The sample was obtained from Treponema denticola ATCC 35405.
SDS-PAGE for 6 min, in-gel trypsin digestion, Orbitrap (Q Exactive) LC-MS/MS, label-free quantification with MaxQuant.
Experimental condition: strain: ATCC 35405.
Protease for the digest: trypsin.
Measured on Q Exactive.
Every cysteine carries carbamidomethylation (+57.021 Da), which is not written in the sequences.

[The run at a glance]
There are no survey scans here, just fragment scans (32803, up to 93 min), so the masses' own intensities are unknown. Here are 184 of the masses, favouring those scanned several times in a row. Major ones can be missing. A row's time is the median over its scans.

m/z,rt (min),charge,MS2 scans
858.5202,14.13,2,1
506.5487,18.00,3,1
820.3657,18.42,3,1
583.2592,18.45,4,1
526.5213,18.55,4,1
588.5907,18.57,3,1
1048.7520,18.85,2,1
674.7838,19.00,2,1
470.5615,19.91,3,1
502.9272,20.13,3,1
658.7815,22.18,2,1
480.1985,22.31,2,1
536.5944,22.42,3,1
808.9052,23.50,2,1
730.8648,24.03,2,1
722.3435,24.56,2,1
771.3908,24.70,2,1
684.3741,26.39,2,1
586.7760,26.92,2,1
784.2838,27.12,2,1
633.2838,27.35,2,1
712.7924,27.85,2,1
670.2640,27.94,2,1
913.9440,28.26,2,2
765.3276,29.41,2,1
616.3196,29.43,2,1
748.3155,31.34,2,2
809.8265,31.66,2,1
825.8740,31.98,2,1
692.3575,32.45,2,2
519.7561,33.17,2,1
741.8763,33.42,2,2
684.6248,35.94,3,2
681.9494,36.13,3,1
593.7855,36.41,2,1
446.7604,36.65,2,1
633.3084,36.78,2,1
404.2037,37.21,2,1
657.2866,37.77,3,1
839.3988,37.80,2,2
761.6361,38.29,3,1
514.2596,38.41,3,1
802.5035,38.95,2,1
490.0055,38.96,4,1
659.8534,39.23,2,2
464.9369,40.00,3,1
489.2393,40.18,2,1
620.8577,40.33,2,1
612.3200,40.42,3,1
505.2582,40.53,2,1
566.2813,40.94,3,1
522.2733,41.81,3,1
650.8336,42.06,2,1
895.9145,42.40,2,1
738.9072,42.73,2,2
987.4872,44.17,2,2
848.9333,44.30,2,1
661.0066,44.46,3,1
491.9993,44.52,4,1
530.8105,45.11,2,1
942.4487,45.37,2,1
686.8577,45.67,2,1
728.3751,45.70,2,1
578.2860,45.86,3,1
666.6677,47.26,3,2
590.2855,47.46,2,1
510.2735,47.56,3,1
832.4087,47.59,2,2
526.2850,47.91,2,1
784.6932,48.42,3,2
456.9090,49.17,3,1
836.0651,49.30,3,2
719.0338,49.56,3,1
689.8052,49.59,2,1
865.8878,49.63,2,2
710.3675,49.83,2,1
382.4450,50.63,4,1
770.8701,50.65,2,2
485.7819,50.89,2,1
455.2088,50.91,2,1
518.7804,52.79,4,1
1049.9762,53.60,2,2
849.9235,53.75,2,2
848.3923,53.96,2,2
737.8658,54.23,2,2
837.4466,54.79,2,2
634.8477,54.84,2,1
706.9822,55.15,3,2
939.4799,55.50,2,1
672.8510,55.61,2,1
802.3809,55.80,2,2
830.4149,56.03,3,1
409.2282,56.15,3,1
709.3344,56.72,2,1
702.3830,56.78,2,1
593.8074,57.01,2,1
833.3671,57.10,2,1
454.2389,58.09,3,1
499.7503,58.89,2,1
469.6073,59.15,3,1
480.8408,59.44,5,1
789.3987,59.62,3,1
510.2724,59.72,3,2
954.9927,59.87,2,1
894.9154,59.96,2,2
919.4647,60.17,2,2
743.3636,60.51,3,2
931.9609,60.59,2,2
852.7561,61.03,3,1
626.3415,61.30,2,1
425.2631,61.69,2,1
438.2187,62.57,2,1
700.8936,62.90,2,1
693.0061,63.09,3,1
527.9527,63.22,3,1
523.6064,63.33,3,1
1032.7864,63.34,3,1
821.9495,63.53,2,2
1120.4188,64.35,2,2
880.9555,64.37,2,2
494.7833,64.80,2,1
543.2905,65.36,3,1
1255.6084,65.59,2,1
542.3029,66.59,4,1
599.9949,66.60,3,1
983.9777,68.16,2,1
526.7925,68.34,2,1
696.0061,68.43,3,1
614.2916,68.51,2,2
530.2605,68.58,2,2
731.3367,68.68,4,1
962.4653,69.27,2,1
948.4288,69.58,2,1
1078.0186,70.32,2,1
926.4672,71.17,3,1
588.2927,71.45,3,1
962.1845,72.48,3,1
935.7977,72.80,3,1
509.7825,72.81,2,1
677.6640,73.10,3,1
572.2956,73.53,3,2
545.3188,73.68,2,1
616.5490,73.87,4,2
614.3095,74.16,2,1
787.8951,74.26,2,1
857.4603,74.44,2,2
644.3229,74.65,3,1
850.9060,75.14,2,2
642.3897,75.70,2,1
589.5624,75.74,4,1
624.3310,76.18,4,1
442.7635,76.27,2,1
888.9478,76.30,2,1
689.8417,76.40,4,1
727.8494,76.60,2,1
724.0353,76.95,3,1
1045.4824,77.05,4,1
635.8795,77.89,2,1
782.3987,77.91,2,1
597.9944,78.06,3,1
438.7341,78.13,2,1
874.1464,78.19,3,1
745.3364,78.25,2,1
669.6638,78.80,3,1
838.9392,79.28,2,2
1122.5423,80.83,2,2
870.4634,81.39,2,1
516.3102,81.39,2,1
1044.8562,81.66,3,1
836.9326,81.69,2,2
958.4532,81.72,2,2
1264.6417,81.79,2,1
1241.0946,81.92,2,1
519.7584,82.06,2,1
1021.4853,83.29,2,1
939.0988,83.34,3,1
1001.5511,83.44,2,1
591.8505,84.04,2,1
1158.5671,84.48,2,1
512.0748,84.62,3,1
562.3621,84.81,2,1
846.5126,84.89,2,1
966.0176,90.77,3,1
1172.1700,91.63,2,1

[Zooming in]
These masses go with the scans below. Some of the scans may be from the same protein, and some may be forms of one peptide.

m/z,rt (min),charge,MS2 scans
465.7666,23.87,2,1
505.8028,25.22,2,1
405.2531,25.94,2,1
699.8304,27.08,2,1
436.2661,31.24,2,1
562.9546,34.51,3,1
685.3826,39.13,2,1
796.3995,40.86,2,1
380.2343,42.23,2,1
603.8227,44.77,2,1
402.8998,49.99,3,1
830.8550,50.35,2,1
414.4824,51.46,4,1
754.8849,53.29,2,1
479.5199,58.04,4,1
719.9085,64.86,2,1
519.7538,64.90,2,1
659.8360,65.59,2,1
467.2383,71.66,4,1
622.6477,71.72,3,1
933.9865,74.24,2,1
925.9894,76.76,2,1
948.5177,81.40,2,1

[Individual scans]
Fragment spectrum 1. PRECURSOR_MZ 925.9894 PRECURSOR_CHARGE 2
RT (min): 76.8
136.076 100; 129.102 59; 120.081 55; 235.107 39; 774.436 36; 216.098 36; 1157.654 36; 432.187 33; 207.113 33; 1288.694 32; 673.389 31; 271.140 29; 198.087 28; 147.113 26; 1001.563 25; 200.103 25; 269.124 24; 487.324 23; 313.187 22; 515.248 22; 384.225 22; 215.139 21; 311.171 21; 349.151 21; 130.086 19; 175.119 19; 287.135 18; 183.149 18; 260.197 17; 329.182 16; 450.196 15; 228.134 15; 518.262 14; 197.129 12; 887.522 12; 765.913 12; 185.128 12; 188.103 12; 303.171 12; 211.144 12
Peak identities:
147.113,y1 +K
260.197,y2 +L
487.324,y4 +NL
673.389,y6 +GE
774.436,y7 +T
887.522,y8 +I
1001.563,y9 +N
1157.654,y11 +GV
1288.694,y12 +M
235.107,b2 +YA
349.151,b3 +N
450.196,b4 +T
129.102,y1-H2O
130.086,y1-NH3
432.187,b4-H2O
207.113,a2
188.103,internal NT-CO
197.129,internal TL-H2O
198.087,internal NT-H2O
215.139,internal TL
216.098,internal NT
228.134,internal NI
269.124,internal ANT-H2O
271.140,internal GVN
287.135,internal ANT
311.171,internal NTL-H2O
329.182,internal NTL
384.225,internal GVNI
136.076,immonium Y
Putative IDs:
1) YANTLMGVNITGENLLK 0.99
Protein: Phosphatase/nucleotidase (TDE_0870, Q73PC9)

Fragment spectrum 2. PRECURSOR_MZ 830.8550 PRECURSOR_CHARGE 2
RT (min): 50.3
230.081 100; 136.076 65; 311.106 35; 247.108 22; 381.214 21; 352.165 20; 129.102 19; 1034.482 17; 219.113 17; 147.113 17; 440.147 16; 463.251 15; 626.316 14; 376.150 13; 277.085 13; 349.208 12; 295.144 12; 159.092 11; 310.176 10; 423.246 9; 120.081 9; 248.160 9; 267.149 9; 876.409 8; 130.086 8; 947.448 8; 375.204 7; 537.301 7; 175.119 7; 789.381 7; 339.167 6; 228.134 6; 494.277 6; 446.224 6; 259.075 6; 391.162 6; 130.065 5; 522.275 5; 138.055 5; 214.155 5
Peak identities:
147.113,y1 +K
248.160,y2 +T
349.208,y3 +T
463.251,y4 +N
626.316,y5 +Y
789.381,y6 +Y
876.409,y7 +S
947.448,y8 +A
1034.482,y9 +S
311.106,b2 +YM(+15.99)
440.147,b3 +E
129.102,y1-H2O
130.086,y1-NH3
446.224,y4-NH3
247.108,b2-CH4SO
376.150,b3-CH4SO
259.075,internal M(+15.99)E-H2O
277.085,internal M(+15.99)E
136.076,immonium Y
159.092,immonium W
Putative IDs:
1) YM(+15.99)EWSASYYNTTK as its M+1 isotope 0.99
Protein: Phosphatase/nucleotidase (TDE_0870, Q73PC9)

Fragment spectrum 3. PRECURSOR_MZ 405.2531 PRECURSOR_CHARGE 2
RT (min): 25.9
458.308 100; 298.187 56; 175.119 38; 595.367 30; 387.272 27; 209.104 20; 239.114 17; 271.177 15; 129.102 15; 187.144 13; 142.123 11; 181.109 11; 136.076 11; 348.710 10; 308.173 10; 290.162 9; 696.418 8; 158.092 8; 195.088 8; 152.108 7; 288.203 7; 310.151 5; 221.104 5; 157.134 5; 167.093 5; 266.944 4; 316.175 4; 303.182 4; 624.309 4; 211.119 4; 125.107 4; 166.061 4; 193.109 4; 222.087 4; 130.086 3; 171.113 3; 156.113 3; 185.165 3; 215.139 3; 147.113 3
Peak identities:
175.119,y1 +R
288.203,y2 +I
387.272,y3 +V
458.308,y4 +A
595.367,y5 +H
298.187,y5^2+
696.418,y6 +T
348.710,y6^2+
215.139,b2 +LT
158.092,y1-NH3
271.177,y2-NH3
187.144,a2
171.113,internal AV
181.109,internal HA-CO
209.104,internal HA
211.119,internal TH-CO
221.104,internal TH-H2O
239.114,internal TH
308.173,internal HAV
310.151,internal THA
Putative IDs:
1) LTHAVIR 0.99
Protein: Phosphatase/nucleotidase (TDE_0870, Q73PC9)

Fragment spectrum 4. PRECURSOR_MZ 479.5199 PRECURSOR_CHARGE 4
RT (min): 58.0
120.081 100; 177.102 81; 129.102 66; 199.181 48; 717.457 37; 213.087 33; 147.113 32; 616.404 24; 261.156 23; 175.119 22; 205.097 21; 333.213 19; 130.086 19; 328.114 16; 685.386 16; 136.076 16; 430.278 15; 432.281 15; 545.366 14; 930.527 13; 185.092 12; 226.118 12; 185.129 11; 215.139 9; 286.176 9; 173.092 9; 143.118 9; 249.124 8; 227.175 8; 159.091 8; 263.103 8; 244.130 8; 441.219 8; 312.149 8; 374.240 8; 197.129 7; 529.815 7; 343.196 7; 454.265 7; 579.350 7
Peak identities:
147.113,y1 +K
261.156,y2 +N
374.240,y3 +L
930.527,y8
529.815,y9^2+ +K
579.350,y10^2+ +V
685.386,y12^2+ +PD
227.175,b2 +II
129.102,y1-H2O
130.086,y1-NH3
244.130,y2-NH3
199.181,a2
328.114,internal DPD
120.081,immonium F
Putative IDs:
1) IIGFDPDVKGKEEILNK 0.99
Protein: Phosphatase/nucleotidase (TDE_0870, Q73PC9)
Probably co-isolated: AGLTAIVSVK, charge 2, m/z 479.80; its peaks: y3 333.213, b4 343.196, y4 432.281, y5 545.366, y6 616.404

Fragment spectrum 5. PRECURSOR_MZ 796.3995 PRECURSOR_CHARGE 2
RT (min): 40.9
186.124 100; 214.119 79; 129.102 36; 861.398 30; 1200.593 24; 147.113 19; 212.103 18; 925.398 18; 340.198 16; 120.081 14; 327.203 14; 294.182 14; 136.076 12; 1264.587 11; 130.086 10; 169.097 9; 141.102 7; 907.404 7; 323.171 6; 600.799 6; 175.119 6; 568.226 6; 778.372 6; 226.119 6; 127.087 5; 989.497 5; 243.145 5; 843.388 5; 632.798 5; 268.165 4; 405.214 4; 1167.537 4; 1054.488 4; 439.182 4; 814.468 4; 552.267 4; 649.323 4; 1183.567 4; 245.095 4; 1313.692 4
Peak identities:
147.113,y1 +K
294.182,y2 +F
552.267,y4 +EE
925.398,y7 +PM(+15.99)E
1167.537,y9 +NK
1264.587,y10 +P
632.798,y10^2+
214.119,b2 +NV
327.203,b3 +L
129.102,y1-H2O
130.086,y1-NH3
405.214,y3-H2O
861.398,y7-CH4SO
989.497,y8-CH4SO
1200.593,y10-CH4SO
600.799,y10-CH4SO^2+
186.124,a2
212.103,internal PN
243.145,internal NK
245.095,internal PM(+15.99)
340.198,internal PNK
120.081,immonium F
Putative IDs:
1) NVLPNKPM(+15.99)EEEFK as its M+1 isotope 0.98
Protein: Phosphatase/nucleotidase (TDE_0870, Q73PC9)

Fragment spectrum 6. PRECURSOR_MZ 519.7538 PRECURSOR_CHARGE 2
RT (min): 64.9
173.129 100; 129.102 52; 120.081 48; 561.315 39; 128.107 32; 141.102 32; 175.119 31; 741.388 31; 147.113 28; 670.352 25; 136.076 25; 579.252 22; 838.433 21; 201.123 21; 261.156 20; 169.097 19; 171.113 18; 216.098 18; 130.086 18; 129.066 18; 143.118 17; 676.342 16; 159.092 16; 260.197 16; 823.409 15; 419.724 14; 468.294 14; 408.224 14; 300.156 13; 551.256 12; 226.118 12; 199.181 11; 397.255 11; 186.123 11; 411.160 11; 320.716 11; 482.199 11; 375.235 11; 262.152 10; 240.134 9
Peak identities:
175.119,y1 +R
262.152,y2 +S
375.235,y3 +L
561.315,y4 +W
676.342,y5 +D
823.409,y6 +F
216.098,b2 +TN
120.081,immonium F
159.092,immonium W
Putative IDs:
1) TNFDWLSR 0.99
Protein: Hydrolase, alpha/beta fold family (TDE_2146, Q73KS1)

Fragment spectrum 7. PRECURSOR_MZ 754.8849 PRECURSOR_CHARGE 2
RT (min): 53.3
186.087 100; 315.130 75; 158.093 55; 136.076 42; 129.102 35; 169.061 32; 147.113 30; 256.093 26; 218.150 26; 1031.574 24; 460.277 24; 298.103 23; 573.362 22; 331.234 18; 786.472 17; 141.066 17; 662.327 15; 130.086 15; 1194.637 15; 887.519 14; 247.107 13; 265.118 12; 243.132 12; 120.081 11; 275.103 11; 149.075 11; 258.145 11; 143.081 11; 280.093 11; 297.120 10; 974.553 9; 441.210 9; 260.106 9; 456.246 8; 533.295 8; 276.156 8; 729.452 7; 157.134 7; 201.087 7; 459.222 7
Peak identities:
147.113,y1 +K
218.150,y2 +A
331.234,y3 +I
460.277,y4 +E
573.362,y5 +I
729.452,y7 +GV
786.472,y8 +G
887.519,y9 +T
974.553,y10 +S
1031.574,y11 +G
1194.637,y12 +Y
186.087,b2 +NA
315.130,b3 +E
129.102,y1-H2O
130.086,y1-NH3
169.061,b2-NH3
297.120,b3-H2O
298.103,b3-NH3
158.093,a2
201.087,internal AE
243.132,internal IE
136.076,immonium Y
Putative IDs:
1) NAEYGSTGGVIEIAK 0.99
Protein: Phosphatase/nucleotidase (TDE_0870, Q73PC9)

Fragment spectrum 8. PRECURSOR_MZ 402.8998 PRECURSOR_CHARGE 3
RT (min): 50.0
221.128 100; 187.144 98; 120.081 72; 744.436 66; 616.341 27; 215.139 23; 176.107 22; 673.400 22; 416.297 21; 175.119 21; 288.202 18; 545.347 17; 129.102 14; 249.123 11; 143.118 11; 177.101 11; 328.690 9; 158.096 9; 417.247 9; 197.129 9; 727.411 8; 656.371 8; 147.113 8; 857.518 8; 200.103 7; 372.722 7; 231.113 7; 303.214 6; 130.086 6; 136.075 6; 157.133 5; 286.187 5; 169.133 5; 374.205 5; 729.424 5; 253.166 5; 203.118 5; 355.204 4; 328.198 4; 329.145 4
Peak identities:
147.113,y1 +K
303.214,y2 +R
416.297,y3 +L
545.347,y4 +E
673.400,y5 +Q
744.436,y6 +A
372.722,y6^2+
857.518,y7 +L
249.123,b2 +TF
129.102,y1-H2O
130.086,y1-NH3
286.187,y2-NH3
656.371,y5-NH3
328.198,y5-H2O^2+
328.690,y5-NH3^2+
727.411,y6-NH3
231.113,b2-H2O
221.128,a2
187.144,internal TL-CO
197.129,internal TL-H2O
200.103,internal AQ
215.139,internal TL
329.145,internal AQE
120.081,immonium F
Putative IDs:
1) TFTLAQELRK 0.99
Protein: Phosphatase/nucleotidase (TDE_0870, Q73PC9)

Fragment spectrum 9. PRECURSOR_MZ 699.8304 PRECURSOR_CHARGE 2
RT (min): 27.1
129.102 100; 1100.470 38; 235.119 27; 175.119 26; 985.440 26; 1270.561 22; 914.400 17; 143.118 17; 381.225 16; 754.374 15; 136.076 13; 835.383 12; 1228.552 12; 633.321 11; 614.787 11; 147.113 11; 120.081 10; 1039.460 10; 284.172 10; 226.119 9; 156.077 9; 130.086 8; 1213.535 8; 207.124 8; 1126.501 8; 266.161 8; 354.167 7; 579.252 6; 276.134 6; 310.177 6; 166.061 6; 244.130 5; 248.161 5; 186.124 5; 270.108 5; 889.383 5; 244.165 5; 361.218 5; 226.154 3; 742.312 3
Peak identities:
175.119,y1 +R
633.321,y5
835.383,y7 +SD
1039.460,y9 +GF
1126.501,y10 +S
1213.535,y11 +S
1270.561,y12 +G
186.124,b2 +KG
120.081,immonium F
Putative IDs:
1) KGSSGFSDEETVR 0.99
Protein: Transglycosylase, SLT family (TDE_2280, Q73KD8)

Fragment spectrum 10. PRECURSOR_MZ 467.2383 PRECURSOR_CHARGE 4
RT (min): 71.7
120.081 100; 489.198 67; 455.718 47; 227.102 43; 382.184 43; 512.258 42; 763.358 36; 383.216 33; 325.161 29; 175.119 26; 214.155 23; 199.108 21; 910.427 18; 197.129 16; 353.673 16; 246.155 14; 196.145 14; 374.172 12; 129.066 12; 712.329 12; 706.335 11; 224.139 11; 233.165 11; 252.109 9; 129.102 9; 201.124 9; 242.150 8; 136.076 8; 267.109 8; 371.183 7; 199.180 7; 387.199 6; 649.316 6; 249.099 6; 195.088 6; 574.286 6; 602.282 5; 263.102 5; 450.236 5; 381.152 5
Peak identities:
175.119,y1 +R
246.155,y2 +A
383.216,y3 +H
512.258,y4 +E
649.316,y5 +H
325.161,y5^2+
706.335,y6 +G
353.673,y6^2+
763.358,y7 +G
382.184,y7^2+
910.427,y8 +F
455.718,y8^2+
242.150,b2 +QI
224.139,b2-H2O
450.236,b4-H2O
712.329,b6-H2O
214.155,a2
195.088,internal GH
199.108,internal PE-CO
227.102,internal PE
249.099,internal HE-H2O
252.109,internal GGH
263.102,internal FD
267.109,internal HE
374.172,internal PEF
381.152,internal GGHE
489.198,internal PEFD
602.282,internal PEFDI
120.081,immonium F
Putative IDs:
1) QIPEFDIIFGGHEHAR 0.99
Protein: Phosphatase/nucleotidase (TDE_0870, Q73PC9)

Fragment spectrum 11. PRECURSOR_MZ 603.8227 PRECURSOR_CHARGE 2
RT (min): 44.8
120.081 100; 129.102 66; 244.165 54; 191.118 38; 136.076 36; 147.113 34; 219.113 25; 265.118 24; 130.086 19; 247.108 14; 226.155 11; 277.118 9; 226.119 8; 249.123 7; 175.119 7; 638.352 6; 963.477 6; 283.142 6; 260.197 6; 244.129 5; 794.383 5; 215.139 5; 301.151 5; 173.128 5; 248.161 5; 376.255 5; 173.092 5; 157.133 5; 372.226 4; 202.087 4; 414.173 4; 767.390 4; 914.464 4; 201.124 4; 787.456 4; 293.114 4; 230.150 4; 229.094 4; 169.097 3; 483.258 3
Peak identities:
147.113,y1 +K
244.165,y2 +P
301.151,b3 +KGD
963.477,b9
129.102,y1-H2O
130.086,y1-NH3
226.155,y2-H2O
169.097,b2-NH3
283.142,b3-H2O
483.258,b5-H2O
173.128,internal VT-CO
201.124,internal VT
215.139,internal TI
120.081,immonium F
Putative IDs:
1) KGDVTISFDPK 0.90
Protein: Phosphatase/nucleotidase (TDE_0870, Q73PC9)

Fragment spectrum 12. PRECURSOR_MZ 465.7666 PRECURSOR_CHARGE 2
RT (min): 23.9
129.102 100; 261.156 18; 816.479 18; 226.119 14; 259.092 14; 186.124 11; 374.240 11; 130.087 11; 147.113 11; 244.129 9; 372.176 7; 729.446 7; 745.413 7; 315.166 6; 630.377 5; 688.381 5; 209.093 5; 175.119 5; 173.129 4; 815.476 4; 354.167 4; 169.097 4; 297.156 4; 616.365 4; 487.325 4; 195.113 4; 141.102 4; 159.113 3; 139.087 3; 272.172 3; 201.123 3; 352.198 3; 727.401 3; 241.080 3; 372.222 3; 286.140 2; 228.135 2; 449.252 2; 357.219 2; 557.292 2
Compared with scan 4, the neutral mass is about 984.53 Da lighter. The peaks in common include scan 4's y1, y2 and y3.
Peak identities:
147.113,y1 +K
261.156,y2 +N
374.240,y3 +L
487.325,y4 +I
616.365,y5 +E
745.413,y6 +E
186.124,b2 +GK
315.166,b3 +E
557.292,b5 +EI
129.102,y1-H2O
130.087,y1-NH3
244.129,y2-NH3
727.401,y6-H2O
169.097,b2-NH3
297.156,b3-H2O
354.167,internal EEI-H2O
372.176,internal EEI
Putative IDs:
1) GKEEILNK 0.99
Protein: Phosphatase/nucleotidase (TDE_0870, Q73PC9)

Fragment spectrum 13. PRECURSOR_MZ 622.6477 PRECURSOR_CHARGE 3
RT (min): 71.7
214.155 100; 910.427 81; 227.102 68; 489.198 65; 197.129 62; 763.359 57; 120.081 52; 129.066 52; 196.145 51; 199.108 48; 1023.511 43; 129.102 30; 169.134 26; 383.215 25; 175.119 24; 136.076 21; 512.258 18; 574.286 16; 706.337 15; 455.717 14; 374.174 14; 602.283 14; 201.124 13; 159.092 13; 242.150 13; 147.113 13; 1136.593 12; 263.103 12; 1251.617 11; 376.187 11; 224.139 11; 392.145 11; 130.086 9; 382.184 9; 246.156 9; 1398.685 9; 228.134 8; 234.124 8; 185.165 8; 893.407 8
The same neutral mass as scan 10, at another charge and at about the same time. Shared peaks include scan 10's y2, y3, y4, y6, y7, y7^2+, y8 and y8^2+.
Peak identities:
175.119,y1 +R
246.156,y2 +A
383.215,y3 +H
512.258,y4 +E
706.337,y6 +GH
763.359,y7 +G
382.184,y7^2+
910.427,y8 +F
455.717,y8^2+
1023.511,y9 +I
1136.593,y10 +I
1251.617,y11 +D
1398.685,y12 +F
242.150,b2 +QI
893.407,y8-NH3
224.139,b2-H2O
214.155,a2
199.108,internal PE-CO
227.102,internal PE
263.103,internal FD
374.174,internal PEF
376.187,internal FDI
392.145,internal EFD
489.198,internal PEFD
602.283,internal PEFDI
120.081,immonium F
Putative IDs:
1) QIPEFDIIFGGHEHAR 0.99
Protein: Phosphatase/nucleotidase (TDE_0870, Q73PC9)

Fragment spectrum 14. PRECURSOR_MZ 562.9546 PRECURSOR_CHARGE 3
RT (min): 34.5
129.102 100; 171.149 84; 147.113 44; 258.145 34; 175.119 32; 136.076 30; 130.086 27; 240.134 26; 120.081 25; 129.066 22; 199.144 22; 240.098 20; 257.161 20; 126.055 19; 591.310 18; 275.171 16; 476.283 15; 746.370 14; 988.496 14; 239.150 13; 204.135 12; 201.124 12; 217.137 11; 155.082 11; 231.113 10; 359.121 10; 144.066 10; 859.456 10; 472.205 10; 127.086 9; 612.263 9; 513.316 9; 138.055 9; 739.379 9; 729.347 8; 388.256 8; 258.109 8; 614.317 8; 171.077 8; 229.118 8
Peak identities:
147.113,y1 +K
275.171,y2 +Q
388.256,y3 +I
746.370,y6 +NDE
859.456,y7 +I
988.496,y8 +E
199.144,b2 +VV
129.102,y1-H2O
130.086,y1-NH3
257.161,y2-H2O
258.145,y2-NH3
614.317,y5-H2O
729.347,y6-NH3
171.149,a2
359.121,internal NDE
472.205,internal VEDQ
Putative IDs:
1) VVEDQKEINDEIQK 0.99
Protein: Hydrolase, alpha/beta fold family (TDE_2146, Q73KS1)

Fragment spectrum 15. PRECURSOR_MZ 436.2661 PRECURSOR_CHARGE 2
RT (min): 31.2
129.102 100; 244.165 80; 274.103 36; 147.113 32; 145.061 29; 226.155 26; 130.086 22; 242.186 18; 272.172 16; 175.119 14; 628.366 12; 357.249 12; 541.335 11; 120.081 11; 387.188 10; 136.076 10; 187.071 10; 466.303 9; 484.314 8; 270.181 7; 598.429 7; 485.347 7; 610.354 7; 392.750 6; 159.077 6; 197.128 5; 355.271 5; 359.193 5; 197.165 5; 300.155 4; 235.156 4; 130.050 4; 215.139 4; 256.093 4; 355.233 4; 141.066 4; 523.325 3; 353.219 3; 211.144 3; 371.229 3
Peak identities:
147.113,y1 +K
244.165,y2 +P
357.249,y3 +I
485.347,y4 +K
598.429,y5 +I
392.750,y7^2+ +GE
145.061,b2 +SG
274.103,b3 +E
387.188,b4 +I
628.366,b6 +KI
129.102,y1-H2O
130.086,y1-NH3
226.155,y2-H2O
355.233,y6-H2O^2+
256.093,b3-H2O
610.354,b6-H2O
359.193,a4
159.077,internal GE-CO
187.071,internal GE
211.144,internal IP
242.186,internal IK
300.155,internal GEI
353.219,internal EIK-H2O
355.271,internal IKI
371.229,internal EIK
484.314,internal EIKI
Putative IDs:
1) SGEIKIPK 0.99
Protein: Phosphatase/nucleotidase (TDE_0870, Q73PC9)

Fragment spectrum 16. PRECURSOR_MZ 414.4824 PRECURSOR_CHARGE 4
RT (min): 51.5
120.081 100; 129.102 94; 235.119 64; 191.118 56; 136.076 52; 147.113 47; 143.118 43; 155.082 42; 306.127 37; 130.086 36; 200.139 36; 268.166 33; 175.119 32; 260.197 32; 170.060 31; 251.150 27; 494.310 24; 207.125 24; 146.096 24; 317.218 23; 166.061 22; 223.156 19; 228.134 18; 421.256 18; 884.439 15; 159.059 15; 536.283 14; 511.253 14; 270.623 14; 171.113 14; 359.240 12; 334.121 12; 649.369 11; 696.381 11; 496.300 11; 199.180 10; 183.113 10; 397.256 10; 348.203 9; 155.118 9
Peak identities:
175.119,y1 +R
359.240,y3 +AL
496.300,y4 +H
696.381,y6 +AE
884.439,y8 +GM
511.253,y9^2+ +H
171.113,b2 +AV
421.256,b4 +IH
143.118,a2
Putative IDs:
1) AVIHIVHGMAEHALR as its M+1 isotope 0.95
Protein: Hydrolase, alpha/beta fold family (TDE_2146, Q73KS1)

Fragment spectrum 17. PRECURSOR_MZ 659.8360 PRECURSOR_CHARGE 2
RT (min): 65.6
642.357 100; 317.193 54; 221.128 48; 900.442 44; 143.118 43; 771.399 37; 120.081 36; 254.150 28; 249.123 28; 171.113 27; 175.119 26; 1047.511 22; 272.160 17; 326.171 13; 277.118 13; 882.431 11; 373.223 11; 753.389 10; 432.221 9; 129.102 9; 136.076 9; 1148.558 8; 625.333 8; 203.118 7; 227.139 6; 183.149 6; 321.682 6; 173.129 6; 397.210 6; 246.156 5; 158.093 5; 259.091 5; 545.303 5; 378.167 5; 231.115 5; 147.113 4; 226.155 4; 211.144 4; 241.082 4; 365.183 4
Peak identities:
175.119,y1 +R
246.156,y2 +A
317.193,y3 +A
432.221,y4 +D
545.303,y5 +L
642.357,y6 +P
321.682,y6^2+
771.399,y7 +E
900.442,y8 +E
1047.511,y9 +F
1148.558,y10 +T
171.113,b2 +GL
272.160,b3 +T
158.093,y1-NH3
625.333,y6-NH3
753.389,y7-H2O
882.431,y8-H2O
254.150,b3-H2O
143.118,a2
183.149,internal PL-CO
211.144,internal PL
221.128,internal TF-CO
241.082,internal EE-H2O
249.123,internal TF
259.091,internal EE
277.118,internal FE
326.171,internal PLD
378.167,internal TFE
397.210,internal PLDA
120.081,immonium F
Putative IDs:
1) GLTFEEPLDAAR 0.99
Protein: Phosphatase/nucleotidase (TDE_0870, Q73PC9)

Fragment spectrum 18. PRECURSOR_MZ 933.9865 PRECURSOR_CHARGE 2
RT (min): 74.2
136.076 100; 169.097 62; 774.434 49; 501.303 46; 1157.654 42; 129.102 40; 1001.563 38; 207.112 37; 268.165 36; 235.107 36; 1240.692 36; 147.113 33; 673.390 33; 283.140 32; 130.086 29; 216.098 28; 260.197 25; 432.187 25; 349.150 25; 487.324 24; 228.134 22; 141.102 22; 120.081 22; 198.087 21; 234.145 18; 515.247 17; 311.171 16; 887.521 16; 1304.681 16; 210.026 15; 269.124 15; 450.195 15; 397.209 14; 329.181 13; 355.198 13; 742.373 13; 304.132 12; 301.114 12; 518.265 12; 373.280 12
Relative to scan 1, the neutral mass is about 15.99 Da heavier. Recurring here: that scan's y1, y2, y4, y6, y7, y8, y9 and y11. Moved by the same mass: that scan's y12 to 1304.681.
Peak identities:
147.113,y1 +K
260.197,y2 +L
373.280,y3 +L
487.324,y4 +N
673.390,y6 +GE
774.434,y7 +T
887.521,y8 +I
1001.563,y9 +N
1157.654,y11 +GV
1304.681,y12 +M(+15.99)
235.107,b2 +YA
349.150,b3 +N
450.195,b4 +T
129.102,y1-H2O
130.086,y1-NH3
1240.692,y12-CH4SO
432.187,b4-H2O
207.112,a2
198.087,internal NT-H2O
216.098,internal NT
228.134,internal NI
301.114,internal GEN
304.132,internal M(+15.99)GV
311.171,internal NTL-H2O
329.181,internal NTL
136.076,immonium Y
Putative IDs:
1) YANTLM(+15.99)GVNITGENLLK 0.99
Protein: Phosphatase/nucleotidase (TDE_0870, Q73PC9)

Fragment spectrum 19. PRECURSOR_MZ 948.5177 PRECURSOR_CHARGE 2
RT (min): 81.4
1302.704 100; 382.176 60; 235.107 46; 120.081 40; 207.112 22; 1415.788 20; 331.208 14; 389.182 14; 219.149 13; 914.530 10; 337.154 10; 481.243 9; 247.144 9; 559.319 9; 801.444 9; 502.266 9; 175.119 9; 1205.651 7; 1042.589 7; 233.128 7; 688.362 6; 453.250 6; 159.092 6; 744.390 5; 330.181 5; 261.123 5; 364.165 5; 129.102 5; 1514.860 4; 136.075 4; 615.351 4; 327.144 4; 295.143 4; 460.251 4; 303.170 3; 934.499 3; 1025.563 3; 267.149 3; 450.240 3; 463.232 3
Peak identities:
175.119,y1 +R
331.208,y3 +GV
460.251,y4 +E
559.319,y5 +V
688.362,y6 +E
801.444,y7 +L
914.530,y8 +L
1042.589,y9 +Q
1205.651,y10 +Y
1302.704,y11 +P
1415.788,y12 +L
1514.860,y13 +V
235.107,b2 +SF
382.176,b3 +F
481.243,b4 +V
1025.563,y9-NH3
364.165,b3-H2O
463.232,b4-H2O
207.112,a2
453.250,a4
219.149,internal FV-CO
233.128,internal PY-CO
247.144,internal FV
261.123,internal PY
267.149,internal FF-CO
295.143,internal FF
389.182,internal PYQ
502.266,internal LPYQ
615.351,internal PYQLL
744.390,internal PYQLLE
120.081,immonium F
136.075,immonium Y
Putative IDs:
1) SFFVLPYQLLEVEGVR 0.99
Protein: Phosphatase/nucleotidase (TDE_0870, Q73PC9)

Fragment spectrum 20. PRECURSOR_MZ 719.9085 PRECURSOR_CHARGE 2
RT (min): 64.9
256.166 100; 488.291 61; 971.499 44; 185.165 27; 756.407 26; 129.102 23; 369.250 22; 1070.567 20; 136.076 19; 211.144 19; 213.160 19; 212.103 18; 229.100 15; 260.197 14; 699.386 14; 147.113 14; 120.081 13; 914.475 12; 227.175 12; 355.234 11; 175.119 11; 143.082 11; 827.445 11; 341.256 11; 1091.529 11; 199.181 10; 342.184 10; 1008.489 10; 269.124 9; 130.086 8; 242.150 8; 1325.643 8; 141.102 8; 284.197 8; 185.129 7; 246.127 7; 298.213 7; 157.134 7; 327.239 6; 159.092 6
Peak identities:
147.113,y1 +K
260.197,y2 +L
488.291,y4 +PM
699.386,y6 +PN
756.407,y7 +G
827.445,y8 +A
914.475,y9 +S
971.499,y10 +G
1070.567,y11 +V
143.082,b2 +AA
256.166,b3 +I
369.250,b4 +L
129.102,y1-H2O
130.086,y1-NH3
341.256,a4
157.134,internal AI-CO
185.129,internal AI
185.165,internal LV-CO
199.181,internal IL-CO
212.103,internal PN
213.160,internal LV
227.175,internal IL
229.100,internal PM
269.124,internal GPN
298.213,internal AIL
342.184,internal PML
Putative IDs:
1) AAILVGSAGPNPMLK 0.99
Protein: Hydrolase, alpha/beta fold family (TDE_2146, Q73KS1)

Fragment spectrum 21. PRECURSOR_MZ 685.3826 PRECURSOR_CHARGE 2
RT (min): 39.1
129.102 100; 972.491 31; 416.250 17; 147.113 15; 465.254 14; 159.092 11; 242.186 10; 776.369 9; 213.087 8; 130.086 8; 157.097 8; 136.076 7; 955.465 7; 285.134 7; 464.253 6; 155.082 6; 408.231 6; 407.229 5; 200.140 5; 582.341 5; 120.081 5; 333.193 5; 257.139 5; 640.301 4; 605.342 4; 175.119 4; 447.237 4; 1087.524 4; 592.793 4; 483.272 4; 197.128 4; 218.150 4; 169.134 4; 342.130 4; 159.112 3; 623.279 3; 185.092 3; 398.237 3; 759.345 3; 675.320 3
Peak identities:
147.113,y1 +K
333.193,y2 +W
447.237,y3 +N
675.320,y5 +NN
776.369,y6 +T
972.491,y8 +PV
157.097,b2 +GV
130.086,y1-NH3
759.345,y6-NH3
955.465,y8-NH3
129.102,a2
242.186,a3
169.134,internal PV-CO
197.128,internal PV
640.301,internal PVTNNN
159.092,immonium W
Putative IDs:
1) GVIKPVTNNNWK 0.99
Protein: Phosphatase/nucleotidase (TDE_0870, Q73PC9)

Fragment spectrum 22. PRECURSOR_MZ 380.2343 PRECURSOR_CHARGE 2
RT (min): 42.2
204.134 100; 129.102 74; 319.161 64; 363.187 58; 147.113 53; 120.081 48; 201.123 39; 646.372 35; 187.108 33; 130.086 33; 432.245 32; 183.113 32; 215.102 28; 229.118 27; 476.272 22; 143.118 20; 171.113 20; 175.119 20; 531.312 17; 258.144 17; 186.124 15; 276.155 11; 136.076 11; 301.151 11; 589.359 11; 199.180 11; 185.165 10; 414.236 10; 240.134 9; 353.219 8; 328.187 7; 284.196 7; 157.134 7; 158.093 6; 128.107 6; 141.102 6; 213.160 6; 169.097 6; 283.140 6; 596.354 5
Peak identities:
147.113,y1 +K
276.155,y2 +E
363.187,y3 +S
476.272,y4 +I
589.359,y5 +L
646.372,y6 +G
171.113,b2 +LG
284.196,b3 +L
129.102,y1-H2O
130.086,y1-NH3
258.144,y2-H2O
143.118,a2
Putative IDs:
1) LGLISEK 0.95
Protein: Phosphatase/nucleotidase (TDE_0870, Q73PC9)

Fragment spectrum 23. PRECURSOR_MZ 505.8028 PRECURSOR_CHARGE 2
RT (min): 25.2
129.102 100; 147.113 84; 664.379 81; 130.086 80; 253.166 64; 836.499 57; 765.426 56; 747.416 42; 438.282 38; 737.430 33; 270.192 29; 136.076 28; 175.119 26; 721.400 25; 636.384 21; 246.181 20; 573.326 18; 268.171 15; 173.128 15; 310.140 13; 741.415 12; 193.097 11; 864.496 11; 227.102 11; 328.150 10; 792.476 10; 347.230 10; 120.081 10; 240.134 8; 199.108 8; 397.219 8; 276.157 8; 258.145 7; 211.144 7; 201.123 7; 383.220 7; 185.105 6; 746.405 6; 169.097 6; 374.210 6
Peak identities:
147.113,y1 +K
246.181,y2 +V
347.230,y3 +T
573.326,y5 +PE
741.415,y7 +PA
270.192,b2 +IR
438.282,b4 +PA
268.171,b5^2+ +P
664.379,b6 +E
765.426,b7 +T
383.220,b7^2+
864.496,b8 +V
129.102,y1-H2O
130.086,y1-NH3
253.166,b2-NH3
747.416,b7-H2O
374.210,b7-H2O^2+
636.384,a6
737.430,a7
836.499,a8
169.097,internal PA
173.128,internal TV-CO
199.108,internal PE-CO
201.123,internal TV
227.102,internal PE
310.140,internal PET-H2O
328.150,internal PET
Putative IDs:
1) IRPAPETVK 0.99

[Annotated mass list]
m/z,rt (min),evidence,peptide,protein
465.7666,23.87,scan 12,GKEEILNK,Phosphatase/nucleotidase (Q73PC9)
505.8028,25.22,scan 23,IRPAPETVK,-
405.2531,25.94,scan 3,LTHAVIR,Phosphatase/nucleotidase (Q73PC9)
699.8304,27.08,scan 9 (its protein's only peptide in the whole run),KGSSGFSDEETVR,"Transglycosylase, SLT family (Q73KD8) (rests on one peptide)"
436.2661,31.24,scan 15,SGEIKIPK,Phosphatase/nucleotidase (Q73PC9)
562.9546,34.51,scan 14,VVEDQKEINDEIQK,"Hydrolase, alpha/beta fold family (Q73KS1)"
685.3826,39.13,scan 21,GVIKPVTNNNWK,Phosphatase/nucleotidase (Q73PC9)
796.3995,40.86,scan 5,NVLPNKPM(+15.99)EEEFK as its M+1 isotope,Phosphatase/nucleotidase (Q73PC9)
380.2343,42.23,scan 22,LGLISEK,Phosphatase/nucleotidase (Q73PC9)
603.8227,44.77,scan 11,KGDVTISFDPK,Phosphatase/nucleotidase (Q73PC9)
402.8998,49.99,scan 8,TFTLAQELRK,Phosphatase/nucleotidase (Q73PC9)
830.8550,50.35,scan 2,YM(+15.99)EWSASYYNTTK as its M+1 isotope,Phosphatase/nucleotidase (Q73PC9)
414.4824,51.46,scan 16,AVIHIVHGMAEHALR as its M+1 isotope,"Hydrolase, alpha/beta fold family (Q73KS1)"
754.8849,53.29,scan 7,NAEYGSTGGVIEIAK,Phosphatase/nucleotidase (Q73PC9)
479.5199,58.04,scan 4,IIGFDPDVKGKEEILNK,Phosphatase/nucleotidase (Q73PC9)
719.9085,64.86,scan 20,AAILVGSAGPNPMLK,"Hydrolase, alpha/beta fold family (Q73KS1)"
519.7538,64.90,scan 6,TNFDWLSR,"Hydrolase, alpha/beta fold family (Q73KS1)"
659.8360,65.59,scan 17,GLTFEEPLDAAR,Phosphatase/nucleotidase (Q73PC9)
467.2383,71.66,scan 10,QIPEFDIIFGGHEHAR,Phosphatase/nucleotidase (Q73PC9)
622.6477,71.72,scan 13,QIPEFDIIFGGHEHAR,Phosphatase/nucleotidase (Q73PC9)
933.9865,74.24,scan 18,YANTLM(+15.99)GVNITGENLLK,Phosphatase/nucleotidase (Q73PC9)
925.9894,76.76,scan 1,YANTLMGVNITGENLLK,Phosphatase/nucleotidase (Q73PC9)
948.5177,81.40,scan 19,SFFVLPYQLLEVEGVR,Phosphatase/nucleotidase (Q73PC9)

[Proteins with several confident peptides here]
- Scans 1, 2, 3, 4, 5, 7, 8, 10, 11, 12, 13, 15, 17, 18, 19, 21 and 22: 15 peptides of Phosphatase/nucleotidase (TDE_0870, Q73PC9). These scans cover residues 49-55, 97-106, 185-200, 224-235, 257-287, 340-352, 443-483, 540-546, 576-604 and 607-614 of its 632 residues.
- Scans 6, 14, 16 and 20: 4 peptides of Hydrolase, alpha/beta fold family (TDE_2146, Q73KS1). These scans cover residues 27-41, 86-99, 131-145 and 184-191 of its 304 residues.